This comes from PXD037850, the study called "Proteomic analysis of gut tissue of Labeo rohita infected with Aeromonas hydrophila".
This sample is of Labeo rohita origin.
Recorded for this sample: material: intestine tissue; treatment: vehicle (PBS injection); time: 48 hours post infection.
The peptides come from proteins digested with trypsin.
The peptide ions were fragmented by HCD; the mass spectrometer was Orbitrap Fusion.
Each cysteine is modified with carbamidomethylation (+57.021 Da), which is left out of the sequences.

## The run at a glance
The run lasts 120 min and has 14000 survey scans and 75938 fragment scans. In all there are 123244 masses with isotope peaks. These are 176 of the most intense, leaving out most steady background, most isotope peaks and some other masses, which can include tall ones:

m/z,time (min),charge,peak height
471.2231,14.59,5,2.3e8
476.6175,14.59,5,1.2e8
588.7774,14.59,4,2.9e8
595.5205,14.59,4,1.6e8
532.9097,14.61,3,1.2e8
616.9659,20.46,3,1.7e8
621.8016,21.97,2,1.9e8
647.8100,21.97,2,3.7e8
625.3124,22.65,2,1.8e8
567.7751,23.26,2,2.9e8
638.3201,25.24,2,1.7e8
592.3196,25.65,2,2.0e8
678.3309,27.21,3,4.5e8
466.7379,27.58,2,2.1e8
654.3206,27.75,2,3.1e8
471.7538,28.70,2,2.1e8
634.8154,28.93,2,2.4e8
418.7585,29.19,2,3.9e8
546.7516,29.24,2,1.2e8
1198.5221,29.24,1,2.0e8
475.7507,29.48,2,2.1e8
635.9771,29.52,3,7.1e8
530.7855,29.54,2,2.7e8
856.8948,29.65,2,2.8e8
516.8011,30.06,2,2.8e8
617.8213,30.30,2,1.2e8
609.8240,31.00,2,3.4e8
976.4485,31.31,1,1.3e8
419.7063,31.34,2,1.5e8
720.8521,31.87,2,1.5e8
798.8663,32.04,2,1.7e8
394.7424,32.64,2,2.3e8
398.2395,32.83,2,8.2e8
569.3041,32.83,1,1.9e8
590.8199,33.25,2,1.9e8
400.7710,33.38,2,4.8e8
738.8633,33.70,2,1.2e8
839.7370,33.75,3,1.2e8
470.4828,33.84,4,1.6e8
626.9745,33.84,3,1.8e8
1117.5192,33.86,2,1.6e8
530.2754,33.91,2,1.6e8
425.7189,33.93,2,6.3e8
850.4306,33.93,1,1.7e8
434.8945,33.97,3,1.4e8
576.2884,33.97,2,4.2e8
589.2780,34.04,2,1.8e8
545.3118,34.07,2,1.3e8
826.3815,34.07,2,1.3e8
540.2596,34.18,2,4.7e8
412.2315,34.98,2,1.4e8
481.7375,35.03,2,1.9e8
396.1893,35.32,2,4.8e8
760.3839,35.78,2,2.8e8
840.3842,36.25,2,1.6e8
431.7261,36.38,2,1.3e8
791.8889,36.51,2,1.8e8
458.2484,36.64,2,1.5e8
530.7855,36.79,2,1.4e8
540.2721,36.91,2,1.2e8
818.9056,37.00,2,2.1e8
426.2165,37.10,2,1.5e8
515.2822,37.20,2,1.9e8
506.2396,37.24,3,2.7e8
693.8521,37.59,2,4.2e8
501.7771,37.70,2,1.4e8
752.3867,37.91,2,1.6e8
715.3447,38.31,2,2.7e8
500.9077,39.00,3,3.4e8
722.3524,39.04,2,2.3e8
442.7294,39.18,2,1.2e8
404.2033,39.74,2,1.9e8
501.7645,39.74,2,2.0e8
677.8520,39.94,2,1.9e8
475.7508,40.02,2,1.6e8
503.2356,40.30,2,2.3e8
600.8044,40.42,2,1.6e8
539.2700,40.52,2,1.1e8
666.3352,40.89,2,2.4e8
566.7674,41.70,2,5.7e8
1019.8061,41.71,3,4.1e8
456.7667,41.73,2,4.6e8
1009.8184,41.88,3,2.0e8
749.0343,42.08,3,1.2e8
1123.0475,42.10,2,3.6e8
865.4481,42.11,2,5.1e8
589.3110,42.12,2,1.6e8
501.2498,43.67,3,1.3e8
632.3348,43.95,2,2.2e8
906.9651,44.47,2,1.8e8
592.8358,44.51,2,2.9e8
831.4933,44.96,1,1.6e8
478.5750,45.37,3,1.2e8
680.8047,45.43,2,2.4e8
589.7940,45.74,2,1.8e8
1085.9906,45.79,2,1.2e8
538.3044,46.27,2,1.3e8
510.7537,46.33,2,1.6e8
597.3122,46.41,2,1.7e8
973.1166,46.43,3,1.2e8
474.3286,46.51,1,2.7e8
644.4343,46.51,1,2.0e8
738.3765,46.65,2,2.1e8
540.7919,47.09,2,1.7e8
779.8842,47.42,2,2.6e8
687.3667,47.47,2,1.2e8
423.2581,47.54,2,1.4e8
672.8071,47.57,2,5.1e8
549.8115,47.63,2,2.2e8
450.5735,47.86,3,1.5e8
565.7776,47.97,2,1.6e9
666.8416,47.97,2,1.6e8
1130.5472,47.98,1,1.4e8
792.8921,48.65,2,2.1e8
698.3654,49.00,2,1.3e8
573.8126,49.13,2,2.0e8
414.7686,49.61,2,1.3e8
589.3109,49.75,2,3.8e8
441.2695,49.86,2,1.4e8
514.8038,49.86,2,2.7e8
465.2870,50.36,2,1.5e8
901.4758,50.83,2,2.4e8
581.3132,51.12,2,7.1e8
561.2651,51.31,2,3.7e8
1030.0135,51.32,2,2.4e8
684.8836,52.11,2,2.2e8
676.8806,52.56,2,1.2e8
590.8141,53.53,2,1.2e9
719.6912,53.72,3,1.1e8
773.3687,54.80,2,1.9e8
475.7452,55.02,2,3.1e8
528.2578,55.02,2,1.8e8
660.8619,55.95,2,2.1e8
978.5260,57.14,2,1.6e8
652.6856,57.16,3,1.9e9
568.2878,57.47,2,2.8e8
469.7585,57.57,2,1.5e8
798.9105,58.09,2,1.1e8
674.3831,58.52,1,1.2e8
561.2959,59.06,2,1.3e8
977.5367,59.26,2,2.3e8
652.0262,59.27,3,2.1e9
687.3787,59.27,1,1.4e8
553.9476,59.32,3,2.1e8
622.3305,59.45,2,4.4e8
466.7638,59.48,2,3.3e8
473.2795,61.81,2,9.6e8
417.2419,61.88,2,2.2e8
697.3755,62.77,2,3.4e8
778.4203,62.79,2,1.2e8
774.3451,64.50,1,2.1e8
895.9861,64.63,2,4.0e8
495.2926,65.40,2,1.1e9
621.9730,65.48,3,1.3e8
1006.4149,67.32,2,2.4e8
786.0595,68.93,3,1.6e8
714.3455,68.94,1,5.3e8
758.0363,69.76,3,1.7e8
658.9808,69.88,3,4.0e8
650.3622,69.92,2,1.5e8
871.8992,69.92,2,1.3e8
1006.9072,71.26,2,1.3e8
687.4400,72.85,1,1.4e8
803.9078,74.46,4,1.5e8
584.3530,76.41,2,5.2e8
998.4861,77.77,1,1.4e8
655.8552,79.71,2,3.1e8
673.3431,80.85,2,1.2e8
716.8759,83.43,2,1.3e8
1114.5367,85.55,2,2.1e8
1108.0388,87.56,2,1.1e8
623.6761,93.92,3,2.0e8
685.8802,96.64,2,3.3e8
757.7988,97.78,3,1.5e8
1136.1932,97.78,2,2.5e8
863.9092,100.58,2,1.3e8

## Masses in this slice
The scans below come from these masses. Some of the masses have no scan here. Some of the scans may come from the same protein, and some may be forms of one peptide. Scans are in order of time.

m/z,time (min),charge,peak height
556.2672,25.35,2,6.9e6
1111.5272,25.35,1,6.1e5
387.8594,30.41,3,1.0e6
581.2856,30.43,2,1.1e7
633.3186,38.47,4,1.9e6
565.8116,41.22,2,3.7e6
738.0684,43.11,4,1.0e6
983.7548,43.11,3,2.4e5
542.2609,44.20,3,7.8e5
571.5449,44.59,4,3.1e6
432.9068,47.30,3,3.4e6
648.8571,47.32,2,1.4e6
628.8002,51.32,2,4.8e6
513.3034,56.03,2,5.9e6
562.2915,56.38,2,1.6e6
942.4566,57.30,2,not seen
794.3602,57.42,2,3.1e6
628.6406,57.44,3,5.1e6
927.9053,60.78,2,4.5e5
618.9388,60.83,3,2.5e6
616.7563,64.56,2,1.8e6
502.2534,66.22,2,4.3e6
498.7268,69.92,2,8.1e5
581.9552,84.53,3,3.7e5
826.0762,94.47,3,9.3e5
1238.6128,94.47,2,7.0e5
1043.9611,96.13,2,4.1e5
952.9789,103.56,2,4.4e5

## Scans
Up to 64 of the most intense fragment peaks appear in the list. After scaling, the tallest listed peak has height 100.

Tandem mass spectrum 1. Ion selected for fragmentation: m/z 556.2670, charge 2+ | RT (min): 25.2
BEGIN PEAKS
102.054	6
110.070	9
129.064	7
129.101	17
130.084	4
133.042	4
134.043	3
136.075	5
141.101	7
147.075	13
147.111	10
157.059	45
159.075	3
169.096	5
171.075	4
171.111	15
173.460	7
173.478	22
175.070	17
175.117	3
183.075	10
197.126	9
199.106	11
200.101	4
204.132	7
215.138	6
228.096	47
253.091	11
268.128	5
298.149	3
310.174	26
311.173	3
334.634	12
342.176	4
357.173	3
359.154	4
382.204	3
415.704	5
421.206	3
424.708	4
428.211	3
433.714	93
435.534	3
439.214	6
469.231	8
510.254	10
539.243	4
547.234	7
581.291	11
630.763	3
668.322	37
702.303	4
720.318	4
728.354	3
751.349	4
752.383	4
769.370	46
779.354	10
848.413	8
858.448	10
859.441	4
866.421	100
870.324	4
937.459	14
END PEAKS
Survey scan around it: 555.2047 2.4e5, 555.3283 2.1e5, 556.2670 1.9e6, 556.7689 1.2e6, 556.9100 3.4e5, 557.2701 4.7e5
Annotation:
y8+	866.421
y8++	433.714
b3-H2O+	228.096
y7+	769.370
b2-H2O+	157.059
y6+	668.322
y2+	310.174
y1-H2O+	129.101
b2+	175.070
PT-CO internal	171.111
y9+	937.459
a2+	147.075
PT internal	199.106
y5+	581.291
y1+	147.111
y4+	510.254
y8-H2O+	848.413
y9++	469.231
AP-CO internal	141.101
y3+	439.214
immonium E	102.054
immonium Y	136.075
AP internal	169.096
y8-H2O++	424.708
y1-NH3+	130.084
y7-H2O+	751.349
SAAE internal	359.154
y3-H2O+	421.206
PTSAA internal	428.211
SAPT internal	357.173
SA internal	159.075
Best hit: SSAPTSAAEYK 99%
Protein: Calnexin (ROHU_036648, A0A498N4K6)

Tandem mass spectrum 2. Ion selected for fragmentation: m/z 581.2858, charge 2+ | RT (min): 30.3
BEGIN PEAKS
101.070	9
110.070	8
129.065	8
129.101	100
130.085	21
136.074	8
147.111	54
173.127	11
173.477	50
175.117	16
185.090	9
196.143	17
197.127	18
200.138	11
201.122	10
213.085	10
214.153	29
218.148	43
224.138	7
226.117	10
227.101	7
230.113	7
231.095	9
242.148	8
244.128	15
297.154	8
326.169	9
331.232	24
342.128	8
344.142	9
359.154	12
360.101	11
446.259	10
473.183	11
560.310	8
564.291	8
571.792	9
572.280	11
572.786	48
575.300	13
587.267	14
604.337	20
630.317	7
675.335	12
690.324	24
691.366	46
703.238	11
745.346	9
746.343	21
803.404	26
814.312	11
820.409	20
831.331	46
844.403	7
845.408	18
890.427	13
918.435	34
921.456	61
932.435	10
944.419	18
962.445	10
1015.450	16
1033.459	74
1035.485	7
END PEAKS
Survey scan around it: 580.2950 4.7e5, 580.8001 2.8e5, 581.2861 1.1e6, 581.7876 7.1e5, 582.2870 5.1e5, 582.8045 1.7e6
Annotation:
y1-H2O+	129.101
y9+	1033.459
y1+	147.111
b7+	831.331
y2+	218.148
y8+	918.435
y7+	803.404
y3+	331.232
y6+	690.324
y1-NH3+	130.085
b8+	944.419
b9+	1015.450
b2+	244.128
b5+	587.267
y5+	575.300
b3+	359.154
b7-NH3+	814.312
DED internal	360.101
DIDE internal	473.183
y2-H2O+	200.138
prec-H2O++	572.280
y2-NH3+	201.122
y4+	446.259
b2-H2O+	226.117
DDI internal	344.142
b3-NH3+	342.128
b2-NH3+	227.101
Best hit: KDDIDEDIAK 99%
Protein: Calnexin (ROHU_036648, A0A498N4K6)

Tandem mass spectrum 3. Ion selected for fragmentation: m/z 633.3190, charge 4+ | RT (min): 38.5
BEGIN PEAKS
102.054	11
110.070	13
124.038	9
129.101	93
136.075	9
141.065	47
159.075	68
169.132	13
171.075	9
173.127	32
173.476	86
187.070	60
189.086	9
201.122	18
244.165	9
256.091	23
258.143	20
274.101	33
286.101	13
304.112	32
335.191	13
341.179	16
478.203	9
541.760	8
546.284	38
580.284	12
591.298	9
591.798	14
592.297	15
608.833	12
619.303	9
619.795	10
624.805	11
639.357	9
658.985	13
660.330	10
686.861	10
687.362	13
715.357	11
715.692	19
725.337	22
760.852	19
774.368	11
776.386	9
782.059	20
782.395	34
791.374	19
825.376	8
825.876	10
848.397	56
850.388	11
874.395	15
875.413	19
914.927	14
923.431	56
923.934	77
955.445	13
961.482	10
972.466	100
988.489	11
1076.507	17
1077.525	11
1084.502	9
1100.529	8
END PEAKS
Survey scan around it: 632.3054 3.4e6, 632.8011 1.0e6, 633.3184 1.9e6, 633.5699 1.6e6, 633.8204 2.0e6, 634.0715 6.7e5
Annotation:
y9+	972.466
y1-H2O+	129.101
y17++ M+1	923.934
a2+	159.075
b2+	187.070
y17++	923.431
y5+	546.284
y22+++ M+1	782.395
b3+	274.101
b3-H2O+	256.091
y13++	725.337
y22+++	782.059
SLG internal	258.143
y8+	875.413
y14++	760.852
y20+++ M+1	715.692
y17-NH3++	914.927
y3+	335.191
y9-NH3+	955.445
immonium H	110.070
y7+	774.368
y20+++	715.357
immonium E	102.054
y15++ M+1	825.876
y6+	660.330
PDHQ internal	478.203
y11++	619.303
y15++	825.376
y10-H2O++	541.760
y10+	1100.529
Best hit: GESLGIKPVEAPDHQPTNNPNTSK 99%
Protein: Cysteine and glycine-rich protein 1 (H4Q32_016027, A0ABQ8LGZ6)

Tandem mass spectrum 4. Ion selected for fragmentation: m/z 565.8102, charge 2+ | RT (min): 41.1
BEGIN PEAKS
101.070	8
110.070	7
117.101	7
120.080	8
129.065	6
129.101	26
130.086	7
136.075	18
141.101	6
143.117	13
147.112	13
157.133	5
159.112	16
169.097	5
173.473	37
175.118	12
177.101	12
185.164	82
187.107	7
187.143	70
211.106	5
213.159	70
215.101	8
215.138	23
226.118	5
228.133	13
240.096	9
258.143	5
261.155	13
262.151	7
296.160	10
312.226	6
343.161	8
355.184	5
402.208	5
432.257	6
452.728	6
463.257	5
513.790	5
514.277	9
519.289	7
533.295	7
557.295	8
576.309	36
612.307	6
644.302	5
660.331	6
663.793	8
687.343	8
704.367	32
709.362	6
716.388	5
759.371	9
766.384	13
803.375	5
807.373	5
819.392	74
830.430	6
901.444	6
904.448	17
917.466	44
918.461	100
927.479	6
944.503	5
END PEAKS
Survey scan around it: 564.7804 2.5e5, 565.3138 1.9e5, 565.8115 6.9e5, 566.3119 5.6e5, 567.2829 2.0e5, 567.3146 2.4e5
Annotation:
y9+	918.461
a2+	185.164
y8+	819.392
b2+	213.159
y6+	576.309
y7+	704.367
y1+	175.118
immonium Q	101.070
prec-NH3++	557.295
VD internal	215.101
VDQ internal	343.161
y7-NH3+	687.343
y5+	519.289
VD-CO internal	187.107
y2+	262.151
b3+	312.226
y4+	432.257
y9-NH3+	901.444
SGL internal	258.143
Best hit: VLVDQGSGLSR 99%
Protein: ELAV 1 isoform X1 (ROHU_031047, A0A498LT55)

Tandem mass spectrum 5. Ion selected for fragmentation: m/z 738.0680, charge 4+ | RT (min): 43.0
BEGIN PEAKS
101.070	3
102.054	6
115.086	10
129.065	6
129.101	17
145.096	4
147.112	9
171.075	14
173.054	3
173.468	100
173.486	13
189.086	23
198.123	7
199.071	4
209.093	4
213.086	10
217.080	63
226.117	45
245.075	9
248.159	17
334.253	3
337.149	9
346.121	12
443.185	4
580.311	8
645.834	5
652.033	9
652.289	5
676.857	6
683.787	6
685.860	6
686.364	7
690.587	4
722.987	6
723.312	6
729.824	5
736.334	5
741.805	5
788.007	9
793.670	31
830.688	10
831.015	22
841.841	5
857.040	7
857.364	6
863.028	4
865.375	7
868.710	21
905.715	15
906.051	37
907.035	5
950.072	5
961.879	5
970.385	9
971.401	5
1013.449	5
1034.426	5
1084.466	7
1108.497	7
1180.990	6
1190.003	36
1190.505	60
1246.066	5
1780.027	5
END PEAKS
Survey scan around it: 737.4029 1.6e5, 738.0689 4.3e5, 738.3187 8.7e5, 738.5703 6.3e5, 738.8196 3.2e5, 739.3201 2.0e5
Annotation:
b2+	217.080
y20++ M+1	1190.505
y20++	1190.003
y20+++	793.670
a2+	189.086
y22+++	868.710
y2+	248.159
y1-H2O+	129.101
b3+	346.121
y1+	147.112
y16++	970.385
y7+	865.375
y9+	1108.497
y18+++	722.987
y11++	683.787
immonium E	102.054
y20-H2O++	1180.990
y24+++	950.072
y17++	1034.426
y16-NH3++	961.879
y6+	736.334
b2-H2O+	199.071
immonium Q	101.070
Best hit: TDEPQPDVKEEAEDEEDKEEETETK 99%
Protein: Calnexin (ROHU_036648, A0A498N4K6)

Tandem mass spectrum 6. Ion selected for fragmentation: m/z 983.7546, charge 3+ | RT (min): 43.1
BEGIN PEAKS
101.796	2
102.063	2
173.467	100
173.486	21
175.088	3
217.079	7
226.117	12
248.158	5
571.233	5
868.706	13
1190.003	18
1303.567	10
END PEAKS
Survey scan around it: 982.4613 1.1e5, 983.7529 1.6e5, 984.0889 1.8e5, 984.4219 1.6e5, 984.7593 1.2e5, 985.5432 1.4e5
The same neutral mass as scan 5, at another charge and at about the same time. The peaks in common include that scan's b2+, y2+ and y20++.
Annotation:
y20++	1190.003
b2+	217.079
b5+	571.233
y2+	248.158
Best hit: TDEPQPDVKEEAEDEEDKEEETETK 60%
Protein: Calnexin (ROHU_036648, A0A498N4K6), if the peptide is right

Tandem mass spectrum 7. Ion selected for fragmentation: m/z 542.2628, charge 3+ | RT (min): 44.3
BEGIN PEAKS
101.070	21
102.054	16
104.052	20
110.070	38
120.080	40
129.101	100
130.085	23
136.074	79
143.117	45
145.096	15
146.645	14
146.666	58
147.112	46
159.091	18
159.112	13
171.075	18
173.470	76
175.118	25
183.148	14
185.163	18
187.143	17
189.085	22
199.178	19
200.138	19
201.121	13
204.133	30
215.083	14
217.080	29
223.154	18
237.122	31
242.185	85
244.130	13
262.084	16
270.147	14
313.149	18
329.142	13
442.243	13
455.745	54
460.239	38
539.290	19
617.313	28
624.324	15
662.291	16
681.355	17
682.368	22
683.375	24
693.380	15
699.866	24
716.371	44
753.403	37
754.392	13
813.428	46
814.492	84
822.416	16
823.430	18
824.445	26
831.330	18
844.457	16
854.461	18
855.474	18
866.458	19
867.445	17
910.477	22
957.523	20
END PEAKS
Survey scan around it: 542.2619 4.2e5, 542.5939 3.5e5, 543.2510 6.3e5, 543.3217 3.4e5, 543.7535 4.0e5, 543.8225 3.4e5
Against scan 2, this peptide measures about 463.21 Da heavier. The peaks in common include scan 2's b2+, b7+ and y1+. Shifted by that mass: that scan's y2+ to 681.355 (y6+ here).
Annotation:
y1-H2O+	129.101
immonium Y	136.074
y1+	147.112
y2+	204.133
y1-NH3+	130.085
b7+	831.330
b3-H2O++	171.075
y6+	681.355
immonium E	102.054
b2+	244.130
Best hit: KDDIDEDIAKYDGK 60%
Protein: Calnexin (ROHU_036648, A0A498N4K6), if the peptide is right

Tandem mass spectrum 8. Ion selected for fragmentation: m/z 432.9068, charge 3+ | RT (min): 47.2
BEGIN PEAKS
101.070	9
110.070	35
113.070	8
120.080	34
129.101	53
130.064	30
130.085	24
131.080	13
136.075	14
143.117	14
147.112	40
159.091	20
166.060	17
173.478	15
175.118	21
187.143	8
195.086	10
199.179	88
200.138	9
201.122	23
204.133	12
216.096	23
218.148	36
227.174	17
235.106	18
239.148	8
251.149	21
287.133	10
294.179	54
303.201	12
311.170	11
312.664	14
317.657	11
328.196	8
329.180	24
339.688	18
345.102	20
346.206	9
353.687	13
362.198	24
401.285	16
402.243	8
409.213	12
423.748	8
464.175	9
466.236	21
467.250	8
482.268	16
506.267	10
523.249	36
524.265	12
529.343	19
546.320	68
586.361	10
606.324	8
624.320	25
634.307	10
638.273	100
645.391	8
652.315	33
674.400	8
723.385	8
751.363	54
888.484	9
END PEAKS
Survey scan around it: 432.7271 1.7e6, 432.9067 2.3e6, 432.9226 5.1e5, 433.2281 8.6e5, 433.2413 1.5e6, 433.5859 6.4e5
Annotation:
y5+	546.320
y1-H2O+	129.101
y1+	147.112
y2+	218.148
immonium H	110.070
b6+	652.315
a6+	624.320
y3-NH3+	329.180
y1-NH3+	130.085
y2-NH3+	201.122
b5+	466.236
immonium W	159.091
a2+	131.080
b4+	409.213
b6-H2O++	317.657
b6-H2O+	634.307
SQA internal	287.133
immonium Q	101.070
y2-H2O+	200.138
y3+	346.206
y8+	888.484
b9-H2O++	467.250
y3-H2O+	328.196
y6+	645.391
Best hit: GTLHGWVLSQAK 99%
Protein: Calnexin (ROHU_036648, A0A498N4K6)

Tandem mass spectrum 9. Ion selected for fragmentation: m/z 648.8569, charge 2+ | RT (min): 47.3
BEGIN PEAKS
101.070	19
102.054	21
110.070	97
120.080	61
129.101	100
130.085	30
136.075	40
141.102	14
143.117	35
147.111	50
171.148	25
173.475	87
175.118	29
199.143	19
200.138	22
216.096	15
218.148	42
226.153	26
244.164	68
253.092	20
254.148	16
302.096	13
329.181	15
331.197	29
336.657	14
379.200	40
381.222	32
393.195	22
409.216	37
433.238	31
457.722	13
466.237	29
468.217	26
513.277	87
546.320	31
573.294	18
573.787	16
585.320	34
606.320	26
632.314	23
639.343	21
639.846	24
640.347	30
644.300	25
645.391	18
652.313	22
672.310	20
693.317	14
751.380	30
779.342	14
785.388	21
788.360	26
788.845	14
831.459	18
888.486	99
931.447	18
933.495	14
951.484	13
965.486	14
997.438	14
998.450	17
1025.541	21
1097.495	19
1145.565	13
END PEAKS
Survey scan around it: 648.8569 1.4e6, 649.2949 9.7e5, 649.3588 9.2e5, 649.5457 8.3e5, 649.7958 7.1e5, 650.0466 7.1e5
Same neutral mass as scan 8, at another charge and at about the same time. The peaks in common include that scan's b4+, b5+, b6+, y1+, y2+, y5+, y6+ and y8+.
Annotation:
y1-H2O+	129.101
y8+	888.486
immonium H	110.070
y9++	513.277
a3+	244.164
y1+	147.111
y2+	218.148
b4+	409.216
a4+	381.222
y5+	546.320
y4+	433.238
y1-NH3+	130.085
b7+	751.380
prec-H2O++ M+1	640.347
b5+	466.237
prec-H2O++	639.846
b6+	652.313
y2-H2O+	200.138
y9+	1025.541
immonium Q	101.070
y6+	645.391
y7+	831.459
b3-H2O+	254.148
SQ internal	216.096
y3-NH3+	329.181
b9-H2O+	933.495
Best hit: GTLHGWVLSQAK 99%
Protein: Calnexin (ROHU_036648, A0A498N4K6)

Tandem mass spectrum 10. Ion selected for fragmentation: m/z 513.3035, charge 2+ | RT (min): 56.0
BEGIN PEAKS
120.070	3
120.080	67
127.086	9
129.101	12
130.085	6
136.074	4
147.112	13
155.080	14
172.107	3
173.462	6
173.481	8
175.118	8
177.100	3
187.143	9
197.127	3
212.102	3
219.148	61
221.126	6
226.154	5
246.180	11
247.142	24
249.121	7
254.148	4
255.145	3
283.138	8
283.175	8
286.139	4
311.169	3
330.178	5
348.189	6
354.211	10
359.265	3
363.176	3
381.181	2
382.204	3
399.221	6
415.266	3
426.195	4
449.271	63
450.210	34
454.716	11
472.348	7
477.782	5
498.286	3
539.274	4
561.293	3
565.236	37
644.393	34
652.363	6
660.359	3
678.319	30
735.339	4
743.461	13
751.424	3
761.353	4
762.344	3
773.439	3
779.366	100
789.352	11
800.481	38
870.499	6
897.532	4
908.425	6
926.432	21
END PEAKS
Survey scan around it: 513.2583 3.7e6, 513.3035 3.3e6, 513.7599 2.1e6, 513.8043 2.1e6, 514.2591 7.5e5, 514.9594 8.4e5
Annotation:
y9++	449.271
y8+	800.481
y6+	644.393
y1+	147.112
y7+	743.461
y1-H2O+	129.101
y2+	246.180
a5+	354.211
b4+	283.138
y4+	472.348
y1-NH3+	130.085
GDLI internal	399.221
y10++	477.782
PGV internal	254.148
GDL internal	286.139
PGVGD internal	426.195
y9+	897.532
PGVGDL internal	539.274
b5+	382.204
GPGV internal	311.169
GPG internal	212.102
a4+	255.145
y3+	359.265
Best hit: AGPGVGDLIVK 99%
Protein: Histone H1-like protein (ROHU_033709, A0A498LDF4)
Further peaks fit a co-eluting peptide: VFTLDSGMR, charge 2, m/z 513.26; its peaks: y1+ 175.118, b2+ 247.142, b3+ 348.189, y3+ 363.176, y4+ 450.210, y5+ 565.236, y6+ 678.319, y7+ 779.366, y8+ 926.432

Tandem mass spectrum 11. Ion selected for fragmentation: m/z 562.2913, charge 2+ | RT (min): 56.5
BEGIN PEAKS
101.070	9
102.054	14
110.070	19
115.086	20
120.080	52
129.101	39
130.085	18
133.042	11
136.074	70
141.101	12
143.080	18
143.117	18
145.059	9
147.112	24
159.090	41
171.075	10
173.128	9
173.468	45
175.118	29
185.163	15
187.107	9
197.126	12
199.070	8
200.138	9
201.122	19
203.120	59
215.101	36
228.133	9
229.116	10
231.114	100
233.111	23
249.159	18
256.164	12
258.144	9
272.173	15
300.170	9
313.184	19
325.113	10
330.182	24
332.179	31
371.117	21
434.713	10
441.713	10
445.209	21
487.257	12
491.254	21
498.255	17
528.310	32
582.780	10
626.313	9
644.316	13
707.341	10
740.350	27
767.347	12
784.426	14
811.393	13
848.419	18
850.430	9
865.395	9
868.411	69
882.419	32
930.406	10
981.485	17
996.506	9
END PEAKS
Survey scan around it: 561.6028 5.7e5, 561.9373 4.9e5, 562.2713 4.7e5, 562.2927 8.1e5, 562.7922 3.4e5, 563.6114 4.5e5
Annotation:
y8+	868.411
immonium W	159.090
y1+	175.118
y6+	740.350
y9++	491.254
a1+	115.086
immonium H	110.070
b3+	313.184
b1+	143.080
y3+	498.255
y9+	981.485
y7+	811.393
b2+	256.164
y8++	434.713
b7+	626.313
Best hit: [Carbamyl]-VIGAGNAWHR 85%
Protein: Cysteine and glycine-rich protein 1 (H4Q32_016027, A0ABQ8LGZ6)

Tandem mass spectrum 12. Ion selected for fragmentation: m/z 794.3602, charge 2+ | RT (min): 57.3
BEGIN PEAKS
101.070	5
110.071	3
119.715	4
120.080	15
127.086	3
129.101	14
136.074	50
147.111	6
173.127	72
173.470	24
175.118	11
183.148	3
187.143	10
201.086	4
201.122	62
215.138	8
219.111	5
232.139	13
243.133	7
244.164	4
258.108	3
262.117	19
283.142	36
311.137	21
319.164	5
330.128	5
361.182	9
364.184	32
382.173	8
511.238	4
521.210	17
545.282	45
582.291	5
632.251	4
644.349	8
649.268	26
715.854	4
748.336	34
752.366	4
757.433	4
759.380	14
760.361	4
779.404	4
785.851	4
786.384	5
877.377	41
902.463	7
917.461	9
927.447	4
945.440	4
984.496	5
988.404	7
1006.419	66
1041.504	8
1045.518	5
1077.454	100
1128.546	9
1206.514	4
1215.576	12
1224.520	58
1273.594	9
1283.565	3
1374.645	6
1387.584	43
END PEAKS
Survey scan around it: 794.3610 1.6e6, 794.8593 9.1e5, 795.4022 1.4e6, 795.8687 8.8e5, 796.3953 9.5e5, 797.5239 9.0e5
Annotation:
y9+	1077.454
a2+	173.127
y8+	1006.419
b2+	201.122
y10+	1224.520
immonium Y	136.074
y11+	1387.584
y7+	877.377
YF-CO internal	283.142
y6+	748.336
b3+	364.184
y5+	649.268
YF internal	311.137
y4+	521.210
immonium F	120.080
y2+	232.139
y1+	175.118
y3+	361.182
YFA internal	382.173
y8-H2O+	988.404
immonium Q	101.070
FA internal	219.111
b5+	582.291
AEE internal	330.128
AE internal	201.086
y10-H2O+	1206.514
Best hit: TVYFAEEVQCEGR 99%
Protein: Cysteine and glycine-rich protein 1 (H4Q32_016027, A0ABQ8LGZ6)
Further peaks fit a co-eluting peptide: TLTGGNQCIVPICR, charge 2, m/z 794.90; its peaks: b2+ 215.138, y4+ 545.282, y5+ 644.349, y6+ 757.433, y7+ 917.461, b9+ 945.440, y8+ 1045.518, y12+ 1374.645

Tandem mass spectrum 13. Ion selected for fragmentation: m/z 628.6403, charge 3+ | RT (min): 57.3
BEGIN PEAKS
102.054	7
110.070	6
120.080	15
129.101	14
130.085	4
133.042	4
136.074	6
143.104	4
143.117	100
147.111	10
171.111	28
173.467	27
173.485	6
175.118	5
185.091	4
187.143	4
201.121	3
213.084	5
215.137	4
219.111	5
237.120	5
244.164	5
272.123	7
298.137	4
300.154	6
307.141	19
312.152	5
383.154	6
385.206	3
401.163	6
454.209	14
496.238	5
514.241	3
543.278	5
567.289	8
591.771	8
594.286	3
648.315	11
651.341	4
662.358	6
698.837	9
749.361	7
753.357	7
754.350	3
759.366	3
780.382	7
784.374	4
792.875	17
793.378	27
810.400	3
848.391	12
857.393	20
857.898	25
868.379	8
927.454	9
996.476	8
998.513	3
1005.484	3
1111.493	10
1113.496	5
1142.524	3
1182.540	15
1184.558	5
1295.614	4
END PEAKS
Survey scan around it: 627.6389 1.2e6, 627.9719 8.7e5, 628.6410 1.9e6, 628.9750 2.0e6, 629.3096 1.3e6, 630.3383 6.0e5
Annotation:
a2+	143.117
b2+	171.111
y14++ M+1	793.378
y15++ M+1	857.898
y15++	857.393
y2+	307.141
y14++	792.875
immonium F	120.080
y10+	1182.540
y3+	454.209
y1-H2O+	129.101
y15-H2O++	848.391
y11++	648.315
y1+	147.111
y9+	1111.493
y12++	698.837
y10++	591.771
y7+	868.379
y8+	996.476
y4+	567.289
immonium E	102.054
y13++	749.361
y6+	753.357
b15-H2O++	780.382
b3+	300.154
y11+	1295.614
immonium C(cam)	133.042
TL-CO internal	187.143
y1-NH3+	130.085
TL internal	215.137
b10-H2O+	998.513
Best hit: GLESTTLADKDGEIFCK 99%
Protein: Cysteine and glycine-rich protein 1 (H4Q32_016027, A0ABQ8LGZ6)

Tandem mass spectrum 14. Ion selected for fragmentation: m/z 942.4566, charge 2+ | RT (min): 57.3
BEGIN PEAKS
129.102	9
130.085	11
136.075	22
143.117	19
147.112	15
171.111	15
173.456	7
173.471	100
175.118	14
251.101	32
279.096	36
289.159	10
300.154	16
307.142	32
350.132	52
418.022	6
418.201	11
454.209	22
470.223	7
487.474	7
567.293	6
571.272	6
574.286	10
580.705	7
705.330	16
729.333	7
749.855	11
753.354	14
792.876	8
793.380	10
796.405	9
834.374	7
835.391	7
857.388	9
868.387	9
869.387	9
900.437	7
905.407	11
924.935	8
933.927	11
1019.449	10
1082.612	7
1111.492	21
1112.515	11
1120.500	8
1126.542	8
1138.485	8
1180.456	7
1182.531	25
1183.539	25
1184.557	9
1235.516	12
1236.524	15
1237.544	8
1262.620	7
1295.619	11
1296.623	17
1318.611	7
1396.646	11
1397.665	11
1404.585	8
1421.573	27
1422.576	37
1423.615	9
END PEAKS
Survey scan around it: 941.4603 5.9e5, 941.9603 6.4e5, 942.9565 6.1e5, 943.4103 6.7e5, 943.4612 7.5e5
Same neutral mass as scan 13, in a different charge state and at about the same time. Recurring here: that scan's y4+, y6+, y7+, y9+, y10+, y11+, y14++ and y15++.
Annotation:
y2+	307.142
y10+ M+1	1183.539
y10+	1182.531
y3+	454.209
y9+	1111.492
a2+	143.117
y11+ M+1	1296.623
b3+	300.154
b2+	171.111
y1+	147.112
y6+	753.354
prec-NH3++	933.927
y11+	1295.619
y1-NH3+	130.085
y16-NH3++	905.407
y12+	1396.646
y14++ M+1	793.380
y15++	857.388
b16++	869.387
y1-H2O+	129.102
y7+	868.387
y14++	792.876
b5-H2O+	470.223
b6-H2O+	571.272
y4+	567.293
Best hit: GLESTTLADKDGEIFCK 99%
Protein: Cysteine and glycine-rich protein 1 (H4Q32_016027, A0ABQ8LGZ6)

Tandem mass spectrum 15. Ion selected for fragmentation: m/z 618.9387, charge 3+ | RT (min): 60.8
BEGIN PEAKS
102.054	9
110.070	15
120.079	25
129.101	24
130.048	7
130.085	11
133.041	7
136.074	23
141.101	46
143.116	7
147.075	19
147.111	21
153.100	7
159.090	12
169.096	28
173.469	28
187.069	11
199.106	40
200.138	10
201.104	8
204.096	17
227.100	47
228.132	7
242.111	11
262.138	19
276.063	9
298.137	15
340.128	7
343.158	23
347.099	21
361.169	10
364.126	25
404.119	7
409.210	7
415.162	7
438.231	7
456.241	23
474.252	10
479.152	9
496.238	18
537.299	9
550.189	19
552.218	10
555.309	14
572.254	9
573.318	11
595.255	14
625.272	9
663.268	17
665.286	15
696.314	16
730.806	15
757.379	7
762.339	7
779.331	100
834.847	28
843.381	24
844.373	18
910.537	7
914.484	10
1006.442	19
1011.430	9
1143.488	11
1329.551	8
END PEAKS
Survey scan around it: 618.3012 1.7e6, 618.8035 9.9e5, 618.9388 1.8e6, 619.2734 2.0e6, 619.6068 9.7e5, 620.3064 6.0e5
Annotation:
y13++	779.331
PE internal	227.100
a2+	141.101
PE-CO internal	199.106
y14-H2O++	834.847
b2+	169.096
immonium F	120.079
y1-H2O+	129.101
y7+	843.381
immonium Y	136.074
y1+	147.111
y8+	1006.442
y2+	262.138
y4+	496.238
y6+	696.314
y11++	665.286
y12++	730.806
b3+	298.137
immonium H	110.070
y15+++	595.255
GE internal	187.069
y1-NH3+	130.085
PMGEH internal	552.218
immonium E	102.054
y5+	625.272
y9++	572.254
EPMG internal	415.162
Best hit: APEPMGEHYFAESFDK 99%
Protein: Calnexin (ROHU_036648, A0A498N4K6)

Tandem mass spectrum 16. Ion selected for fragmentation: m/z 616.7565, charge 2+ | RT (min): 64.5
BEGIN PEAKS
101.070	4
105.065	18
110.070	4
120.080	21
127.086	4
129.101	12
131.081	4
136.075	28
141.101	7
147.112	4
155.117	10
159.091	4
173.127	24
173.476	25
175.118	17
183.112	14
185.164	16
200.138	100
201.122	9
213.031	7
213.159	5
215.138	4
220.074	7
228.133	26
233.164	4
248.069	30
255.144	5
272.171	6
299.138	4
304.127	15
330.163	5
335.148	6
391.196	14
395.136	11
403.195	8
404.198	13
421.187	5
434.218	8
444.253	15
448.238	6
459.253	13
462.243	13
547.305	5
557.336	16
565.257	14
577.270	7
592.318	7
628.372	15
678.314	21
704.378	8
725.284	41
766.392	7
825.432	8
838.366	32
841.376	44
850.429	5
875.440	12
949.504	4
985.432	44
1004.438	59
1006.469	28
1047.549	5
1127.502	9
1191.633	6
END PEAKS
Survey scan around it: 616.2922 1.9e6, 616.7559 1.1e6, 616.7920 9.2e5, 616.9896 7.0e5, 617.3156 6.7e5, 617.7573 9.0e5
Annotation:
y7+	985.432
y5+	725.284
y6+	838.366
b2+	248.069
immonium F	120.080
y1+	175.118
y4+	565.257
b3+	395.136
y3+	434.218
a2+	220.074
y2+	335.148
CFL internal	421.187
Best hit: SCFLCMVCR 99%
Protein: Cysteine and glycine-rich protein 1 (H4Q32_016027, A0ABQ8LGZ6)
Further peaks fit a co-eluting peptide: NLYYTDWTR, charge 2, m/z 616.29; its peaks: b2+ 228.133, b3+ 391.196, y3+ 462.243, y4+ 577.270, y5+ 678.314, y6+ 841.376, y7+ 1004.438

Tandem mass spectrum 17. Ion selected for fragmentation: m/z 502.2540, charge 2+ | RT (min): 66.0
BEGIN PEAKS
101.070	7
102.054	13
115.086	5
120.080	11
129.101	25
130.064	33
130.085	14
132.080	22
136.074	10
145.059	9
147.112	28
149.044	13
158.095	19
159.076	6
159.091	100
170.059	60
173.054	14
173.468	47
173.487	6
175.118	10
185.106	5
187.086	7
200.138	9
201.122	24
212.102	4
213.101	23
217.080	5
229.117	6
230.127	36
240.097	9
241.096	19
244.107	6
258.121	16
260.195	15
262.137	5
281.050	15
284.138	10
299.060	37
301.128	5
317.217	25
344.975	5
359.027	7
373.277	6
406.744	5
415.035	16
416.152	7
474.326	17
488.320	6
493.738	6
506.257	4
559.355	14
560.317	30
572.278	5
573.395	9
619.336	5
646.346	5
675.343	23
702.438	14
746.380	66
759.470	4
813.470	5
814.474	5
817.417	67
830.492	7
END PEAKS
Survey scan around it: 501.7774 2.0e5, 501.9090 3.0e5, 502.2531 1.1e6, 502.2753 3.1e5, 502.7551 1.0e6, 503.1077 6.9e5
Annotation:
immonium W	159.091
y8+	817.417
y7+	746.380
a2+	230.127
y5+	560.317
y1+	147.112
y3+	317.217
y1-H2O+	129.101
y6+	675.343
b2+	258.121
y2+	260.195
y1-NH3+	130.085
DGWG internal	416.152
prec-NH3++	493.738
GWG internal	301.128
Best hit: WAADGWGLK 99%
Protein: Calnexin (ROHU_036648, A0A498N4K6)

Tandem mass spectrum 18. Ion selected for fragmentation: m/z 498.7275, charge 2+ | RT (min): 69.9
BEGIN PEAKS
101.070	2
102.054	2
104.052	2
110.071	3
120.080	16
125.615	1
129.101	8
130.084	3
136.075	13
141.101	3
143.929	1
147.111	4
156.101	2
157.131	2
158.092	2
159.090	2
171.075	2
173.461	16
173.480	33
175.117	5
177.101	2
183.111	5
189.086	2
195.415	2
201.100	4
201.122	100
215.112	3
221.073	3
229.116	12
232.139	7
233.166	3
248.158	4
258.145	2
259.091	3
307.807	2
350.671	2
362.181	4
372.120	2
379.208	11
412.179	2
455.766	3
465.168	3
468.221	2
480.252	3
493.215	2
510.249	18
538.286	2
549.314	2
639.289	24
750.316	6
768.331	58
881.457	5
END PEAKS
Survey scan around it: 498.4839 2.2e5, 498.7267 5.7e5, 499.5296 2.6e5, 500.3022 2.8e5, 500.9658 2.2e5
Annotation:
a2+	201.122
y6+	768.331
y5+	639.289
y4+	510.249
immonium F	120.080
b2+	229.116
y3+	379.208
y2+	232.139
y6-H2O+	750.316
y1+	175.117
y3-NH3+	362.181
EE internal	259.091
y2-NH3+	215.112
immonium E	102.054
immonium M	104.052
y4-NH3+	493.215
y1-NH3+	158.092
Best hit: DIEEMFGR 99%
Protein: ELAV 1 isoform X1 (ROHU_031047, A0A498LT55)

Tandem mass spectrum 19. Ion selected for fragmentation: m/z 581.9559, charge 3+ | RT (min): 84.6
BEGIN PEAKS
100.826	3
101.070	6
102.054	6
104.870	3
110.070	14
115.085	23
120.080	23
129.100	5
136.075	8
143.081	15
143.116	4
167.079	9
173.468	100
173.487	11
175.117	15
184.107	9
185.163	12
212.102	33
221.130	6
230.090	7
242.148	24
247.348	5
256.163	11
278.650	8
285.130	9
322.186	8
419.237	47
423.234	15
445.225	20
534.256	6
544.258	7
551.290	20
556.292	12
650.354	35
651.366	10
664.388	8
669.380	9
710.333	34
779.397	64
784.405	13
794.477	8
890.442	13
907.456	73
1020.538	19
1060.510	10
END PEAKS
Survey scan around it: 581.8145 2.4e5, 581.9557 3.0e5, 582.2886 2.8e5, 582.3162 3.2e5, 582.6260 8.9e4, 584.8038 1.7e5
Annotation:
y3+	419.237
y11++	710.333
immonium F	120.080
y1+	175.117
immonium H	110.070
y6+	784.405
y4+	556.292
y8+	1060.510
y5+	669.380
y2+	322.186
y4++	278.650
y13+++	544.258
immonium E	102.054
Best hit: IPNPDFFEDLHPFR 99%
Protein: Calnexin (ROHU_036648, A0A498N4K6)

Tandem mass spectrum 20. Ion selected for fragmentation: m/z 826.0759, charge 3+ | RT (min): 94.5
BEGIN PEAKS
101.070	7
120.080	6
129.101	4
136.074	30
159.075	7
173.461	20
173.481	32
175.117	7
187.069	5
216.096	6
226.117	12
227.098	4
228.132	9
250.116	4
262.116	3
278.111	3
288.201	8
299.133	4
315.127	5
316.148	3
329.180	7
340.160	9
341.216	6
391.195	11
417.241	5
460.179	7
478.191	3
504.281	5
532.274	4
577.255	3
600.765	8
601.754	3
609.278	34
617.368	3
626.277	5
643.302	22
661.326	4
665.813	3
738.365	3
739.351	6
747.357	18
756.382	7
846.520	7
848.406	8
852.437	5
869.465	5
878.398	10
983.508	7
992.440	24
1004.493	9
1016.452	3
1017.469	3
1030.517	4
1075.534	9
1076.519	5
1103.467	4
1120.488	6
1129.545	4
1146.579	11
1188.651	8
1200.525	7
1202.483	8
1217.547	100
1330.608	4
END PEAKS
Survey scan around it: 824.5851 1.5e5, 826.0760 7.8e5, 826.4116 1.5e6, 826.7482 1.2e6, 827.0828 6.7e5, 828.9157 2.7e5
Annotation:
y10+	1217.547
y10++	609.278
immonium Y	136.074
y8+	992.440
b6+	643.302
y6+	747.357
PQ internal	226.117
INY internal	391.195
b10+	1146.579
y7+	878.398
PQN internal	340.160
NL internal	228.132
y2+	288.201
y10-NH3++	600.765
b7+	756.382
y10-NH3+	1200.525
a2+	159.075
TNL internal	329.180
immonium Q	101.070
y1+	175.117
b9+	983.508
TN internal	216.096
b7-NH3+	739.351
y9+	1120.488
NLI internal	341.216
b6-NH3+	626.277
b8+	869.465
b2+	187.069
IINY internal	504.281
y3+	417.241
b3+	315.127
b8-NH3+	852.437
NY-CO internal	250.116
b10-NH3+	1129.545
y9-NH3+	1103.467
y11++	665.813
NY internal	278.111
b7-H2O+	738.365
Best hit: DAQTNLIINYLPQNMSQDELR 99%
Protein: ELAV 1 isoform X1 (ROHU_031047, A0A498LT55)

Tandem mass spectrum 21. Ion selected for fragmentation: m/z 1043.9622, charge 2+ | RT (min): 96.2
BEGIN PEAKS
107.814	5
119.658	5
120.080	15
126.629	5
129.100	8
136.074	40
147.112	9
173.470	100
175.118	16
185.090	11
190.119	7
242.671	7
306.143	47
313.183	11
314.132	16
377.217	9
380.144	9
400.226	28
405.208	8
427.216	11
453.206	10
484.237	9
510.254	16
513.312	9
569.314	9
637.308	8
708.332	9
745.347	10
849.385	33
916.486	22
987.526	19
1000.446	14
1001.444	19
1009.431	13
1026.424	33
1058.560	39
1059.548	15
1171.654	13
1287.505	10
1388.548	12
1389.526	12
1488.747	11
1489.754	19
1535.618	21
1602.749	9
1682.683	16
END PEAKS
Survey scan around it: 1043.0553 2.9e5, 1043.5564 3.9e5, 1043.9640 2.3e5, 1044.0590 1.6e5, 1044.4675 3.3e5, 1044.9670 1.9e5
Annotation:
b3+	306.143
immonium Y	136.074
y7+	849.385
y12+	1535.618
y13+	1682.683
immonium F	120.080
y8+	1009.431
y11+	1388.548
y10+	1287.505
a4+	377.217
y1+	147.112
b4+	405.208
y1-H2O+	129.100
y5+	637.308
Best hit: AAYVFFTDYCPDDIFDK 99%
Protein: Syntaxin-binding 3-like isoform X1 (ROHU_032182, A0A498LHF7)
Further peaks fit a co-eluting peptide: GLPSEITSEIAAGFAQLPQR, charge 2, m/z 1043.05; its peaks: y1+ 175.118, y3+ 400.226, b5+ 484.237, y8+ 916.486, y9+ 987.526, y10+ 1058.560

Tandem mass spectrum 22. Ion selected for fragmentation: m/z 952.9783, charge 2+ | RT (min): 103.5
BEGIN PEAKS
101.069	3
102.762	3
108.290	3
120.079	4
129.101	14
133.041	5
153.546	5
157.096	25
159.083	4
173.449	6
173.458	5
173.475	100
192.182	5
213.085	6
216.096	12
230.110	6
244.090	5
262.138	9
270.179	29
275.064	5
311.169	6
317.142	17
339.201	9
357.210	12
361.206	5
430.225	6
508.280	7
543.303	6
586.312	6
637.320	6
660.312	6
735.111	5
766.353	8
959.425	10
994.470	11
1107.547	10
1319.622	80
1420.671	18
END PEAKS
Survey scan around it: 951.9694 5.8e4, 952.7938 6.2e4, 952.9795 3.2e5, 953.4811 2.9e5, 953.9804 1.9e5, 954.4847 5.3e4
Annotation:
y11+	1319.622
b2+	270.179
b1+	157.096
y12+	1420.671
SQT internal	317.142
a1+	129.101
b3+	357.210
SQ internal	216.096
y8+	994.470
y9+	1107.547
y2+	262.138
b3-H2O+	339.201
y6+	766.353
y4+	508.280
PD internal	213.085
b5+	586.312
LSQT internal	430.225
QT internal	230.110
y5+	637.320
y11++	660.312
y3+	361.206
immonium F	120.079
immonium Q	101.069
Best hit: [Carbamyl]-LLSQTPDLDLEEFVDK 85%
Protein: Calnexin (ROHU_036648, A0A498N4K6)

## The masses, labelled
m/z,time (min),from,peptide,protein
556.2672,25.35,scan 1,SSAPTSAAEYK,Calnexin (A0A498N4K6)
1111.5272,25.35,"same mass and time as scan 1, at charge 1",SSAPTSAAEYK,Calnexin (A0A498N4K6)
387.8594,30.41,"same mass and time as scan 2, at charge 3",KDDIDEDIAK,Calnexin (A0A498N4K6)
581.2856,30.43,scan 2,KDDIDEDIAK,Calnexin (A0A498N4K6)
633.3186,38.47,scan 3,GESLGIKPVEAPDHQPTNNPNTSK,Cysteine and glycine-rich protein 1 (A0ABQ8LGZ6)
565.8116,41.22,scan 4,VLVDQGSGLSR,ELAV 1 isoform X1 (A0A498LT55)
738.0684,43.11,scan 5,TDEPQPDVKEEAEDEEDKEEETETK,Calnexin (A0A498N4K6)
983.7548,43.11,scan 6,TDEPQPDVKEEAEDEEDKEEETETK (uncertain),"Calnexin (A0A498N4K6), if the peptide is right"
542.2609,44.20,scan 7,KDDIDEDIAKYDGK (uncertain),"Calnexin (A0A498N4K6), if the peptide is right"
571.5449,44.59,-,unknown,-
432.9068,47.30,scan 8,GTLHGWVLSQAK,Calnexin (A0A498N4K6)
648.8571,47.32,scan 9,GTLHGWVLSQAK,Calnexin (A0A498N4K6)
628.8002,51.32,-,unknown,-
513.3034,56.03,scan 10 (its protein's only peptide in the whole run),AGPGVGDLIVK,Histone H1-like protein (A0A498LDF4) (rests on one peptide)
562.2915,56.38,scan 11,[Carbamyl]-VIGAGNAWHR,Cysteine and glycine-rich protein 1 (A0ABQ8LGZ6)
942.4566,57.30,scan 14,GLESTTLADKDGEIFCK,Cysteine and glycine-rich protein 1 (A0ABQ8LGZ6)
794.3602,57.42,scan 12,TVYFAEEVQCEGR,Cysteine and glycine-rich protein 1 (A0ABQ8LGZ6)
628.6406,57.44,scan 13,GLESTTLADKDGEIFCK,Cysteine and glycine-rich protein 1 (A0ABQ8LGZ6)
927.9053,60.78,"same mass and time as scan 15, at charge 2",APEPMGEHYFAESFDK,Calnexin (A0A498N4K6)
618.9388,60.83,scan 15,APEPMGEHYFAESFDK,Calnexin (A0A498N4K6)
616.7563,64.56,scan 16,SCFLCMVCR,Cysteine and glycine-rich protein 1 (A0ABQ8LGZ6)
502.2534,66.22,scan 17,WAADGWGLK,Calnexin (A0A498N4K6)
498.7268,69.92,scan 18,DIEEMFGR,ELAV 1 isoform X1 (A0A498LT55)
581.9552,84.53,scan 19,IPNPDFFEDLHPFR,Calnexin (A0A498N4K6)
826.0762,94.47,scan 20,DAQTNLIINYLPQNMSQDELR,ELAV 1 isoform X1 (A0A498LT55)
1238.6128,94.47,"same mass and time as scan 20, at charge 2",DAQTNLIINYLPQNMSQDELR,ELAV 1 isoform X1 (A0A498LT55)
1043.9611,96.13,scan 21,AAYVFFTDYCPDDIFDK,Syntaxin-binding 3-like isoform X1 (A0A498LHF7)
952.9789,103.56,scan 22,[Carbamyl]-LLSQTPDLDLEEFVDK,Calnexin (A0A498N4K6)

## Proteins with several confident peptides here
- Scans 1, 2, 5, 8, 9, 15, 17, 19 and 22: 8 peptides of Calnexin (ROHU_036648, A0A498N4K6). These scans cover residues 560-597, 665-680, 900-913, 948-956, 1006-1016 and 1018-1042 of its 1088 residues. Scans 6 and 7 may belong here too.
- Scans 3, 11, 12, 13, 14 and 16: 5 peptides of Cysteine and glycine-rich protein 1 (H4Q32_016027, A0ABQ8LGZ6). These scans cover residues 15-27, 32-40, 84-107, 131-140 and 151-167 of its 206 residues.
- Scans 4, 18 and 20: 3 peptides of ELAV 1 isoform X1 (ROHU_031047, A0A498LT55). These scans cover residues 192-212, 259-266 and 275-285 of its 464 residues.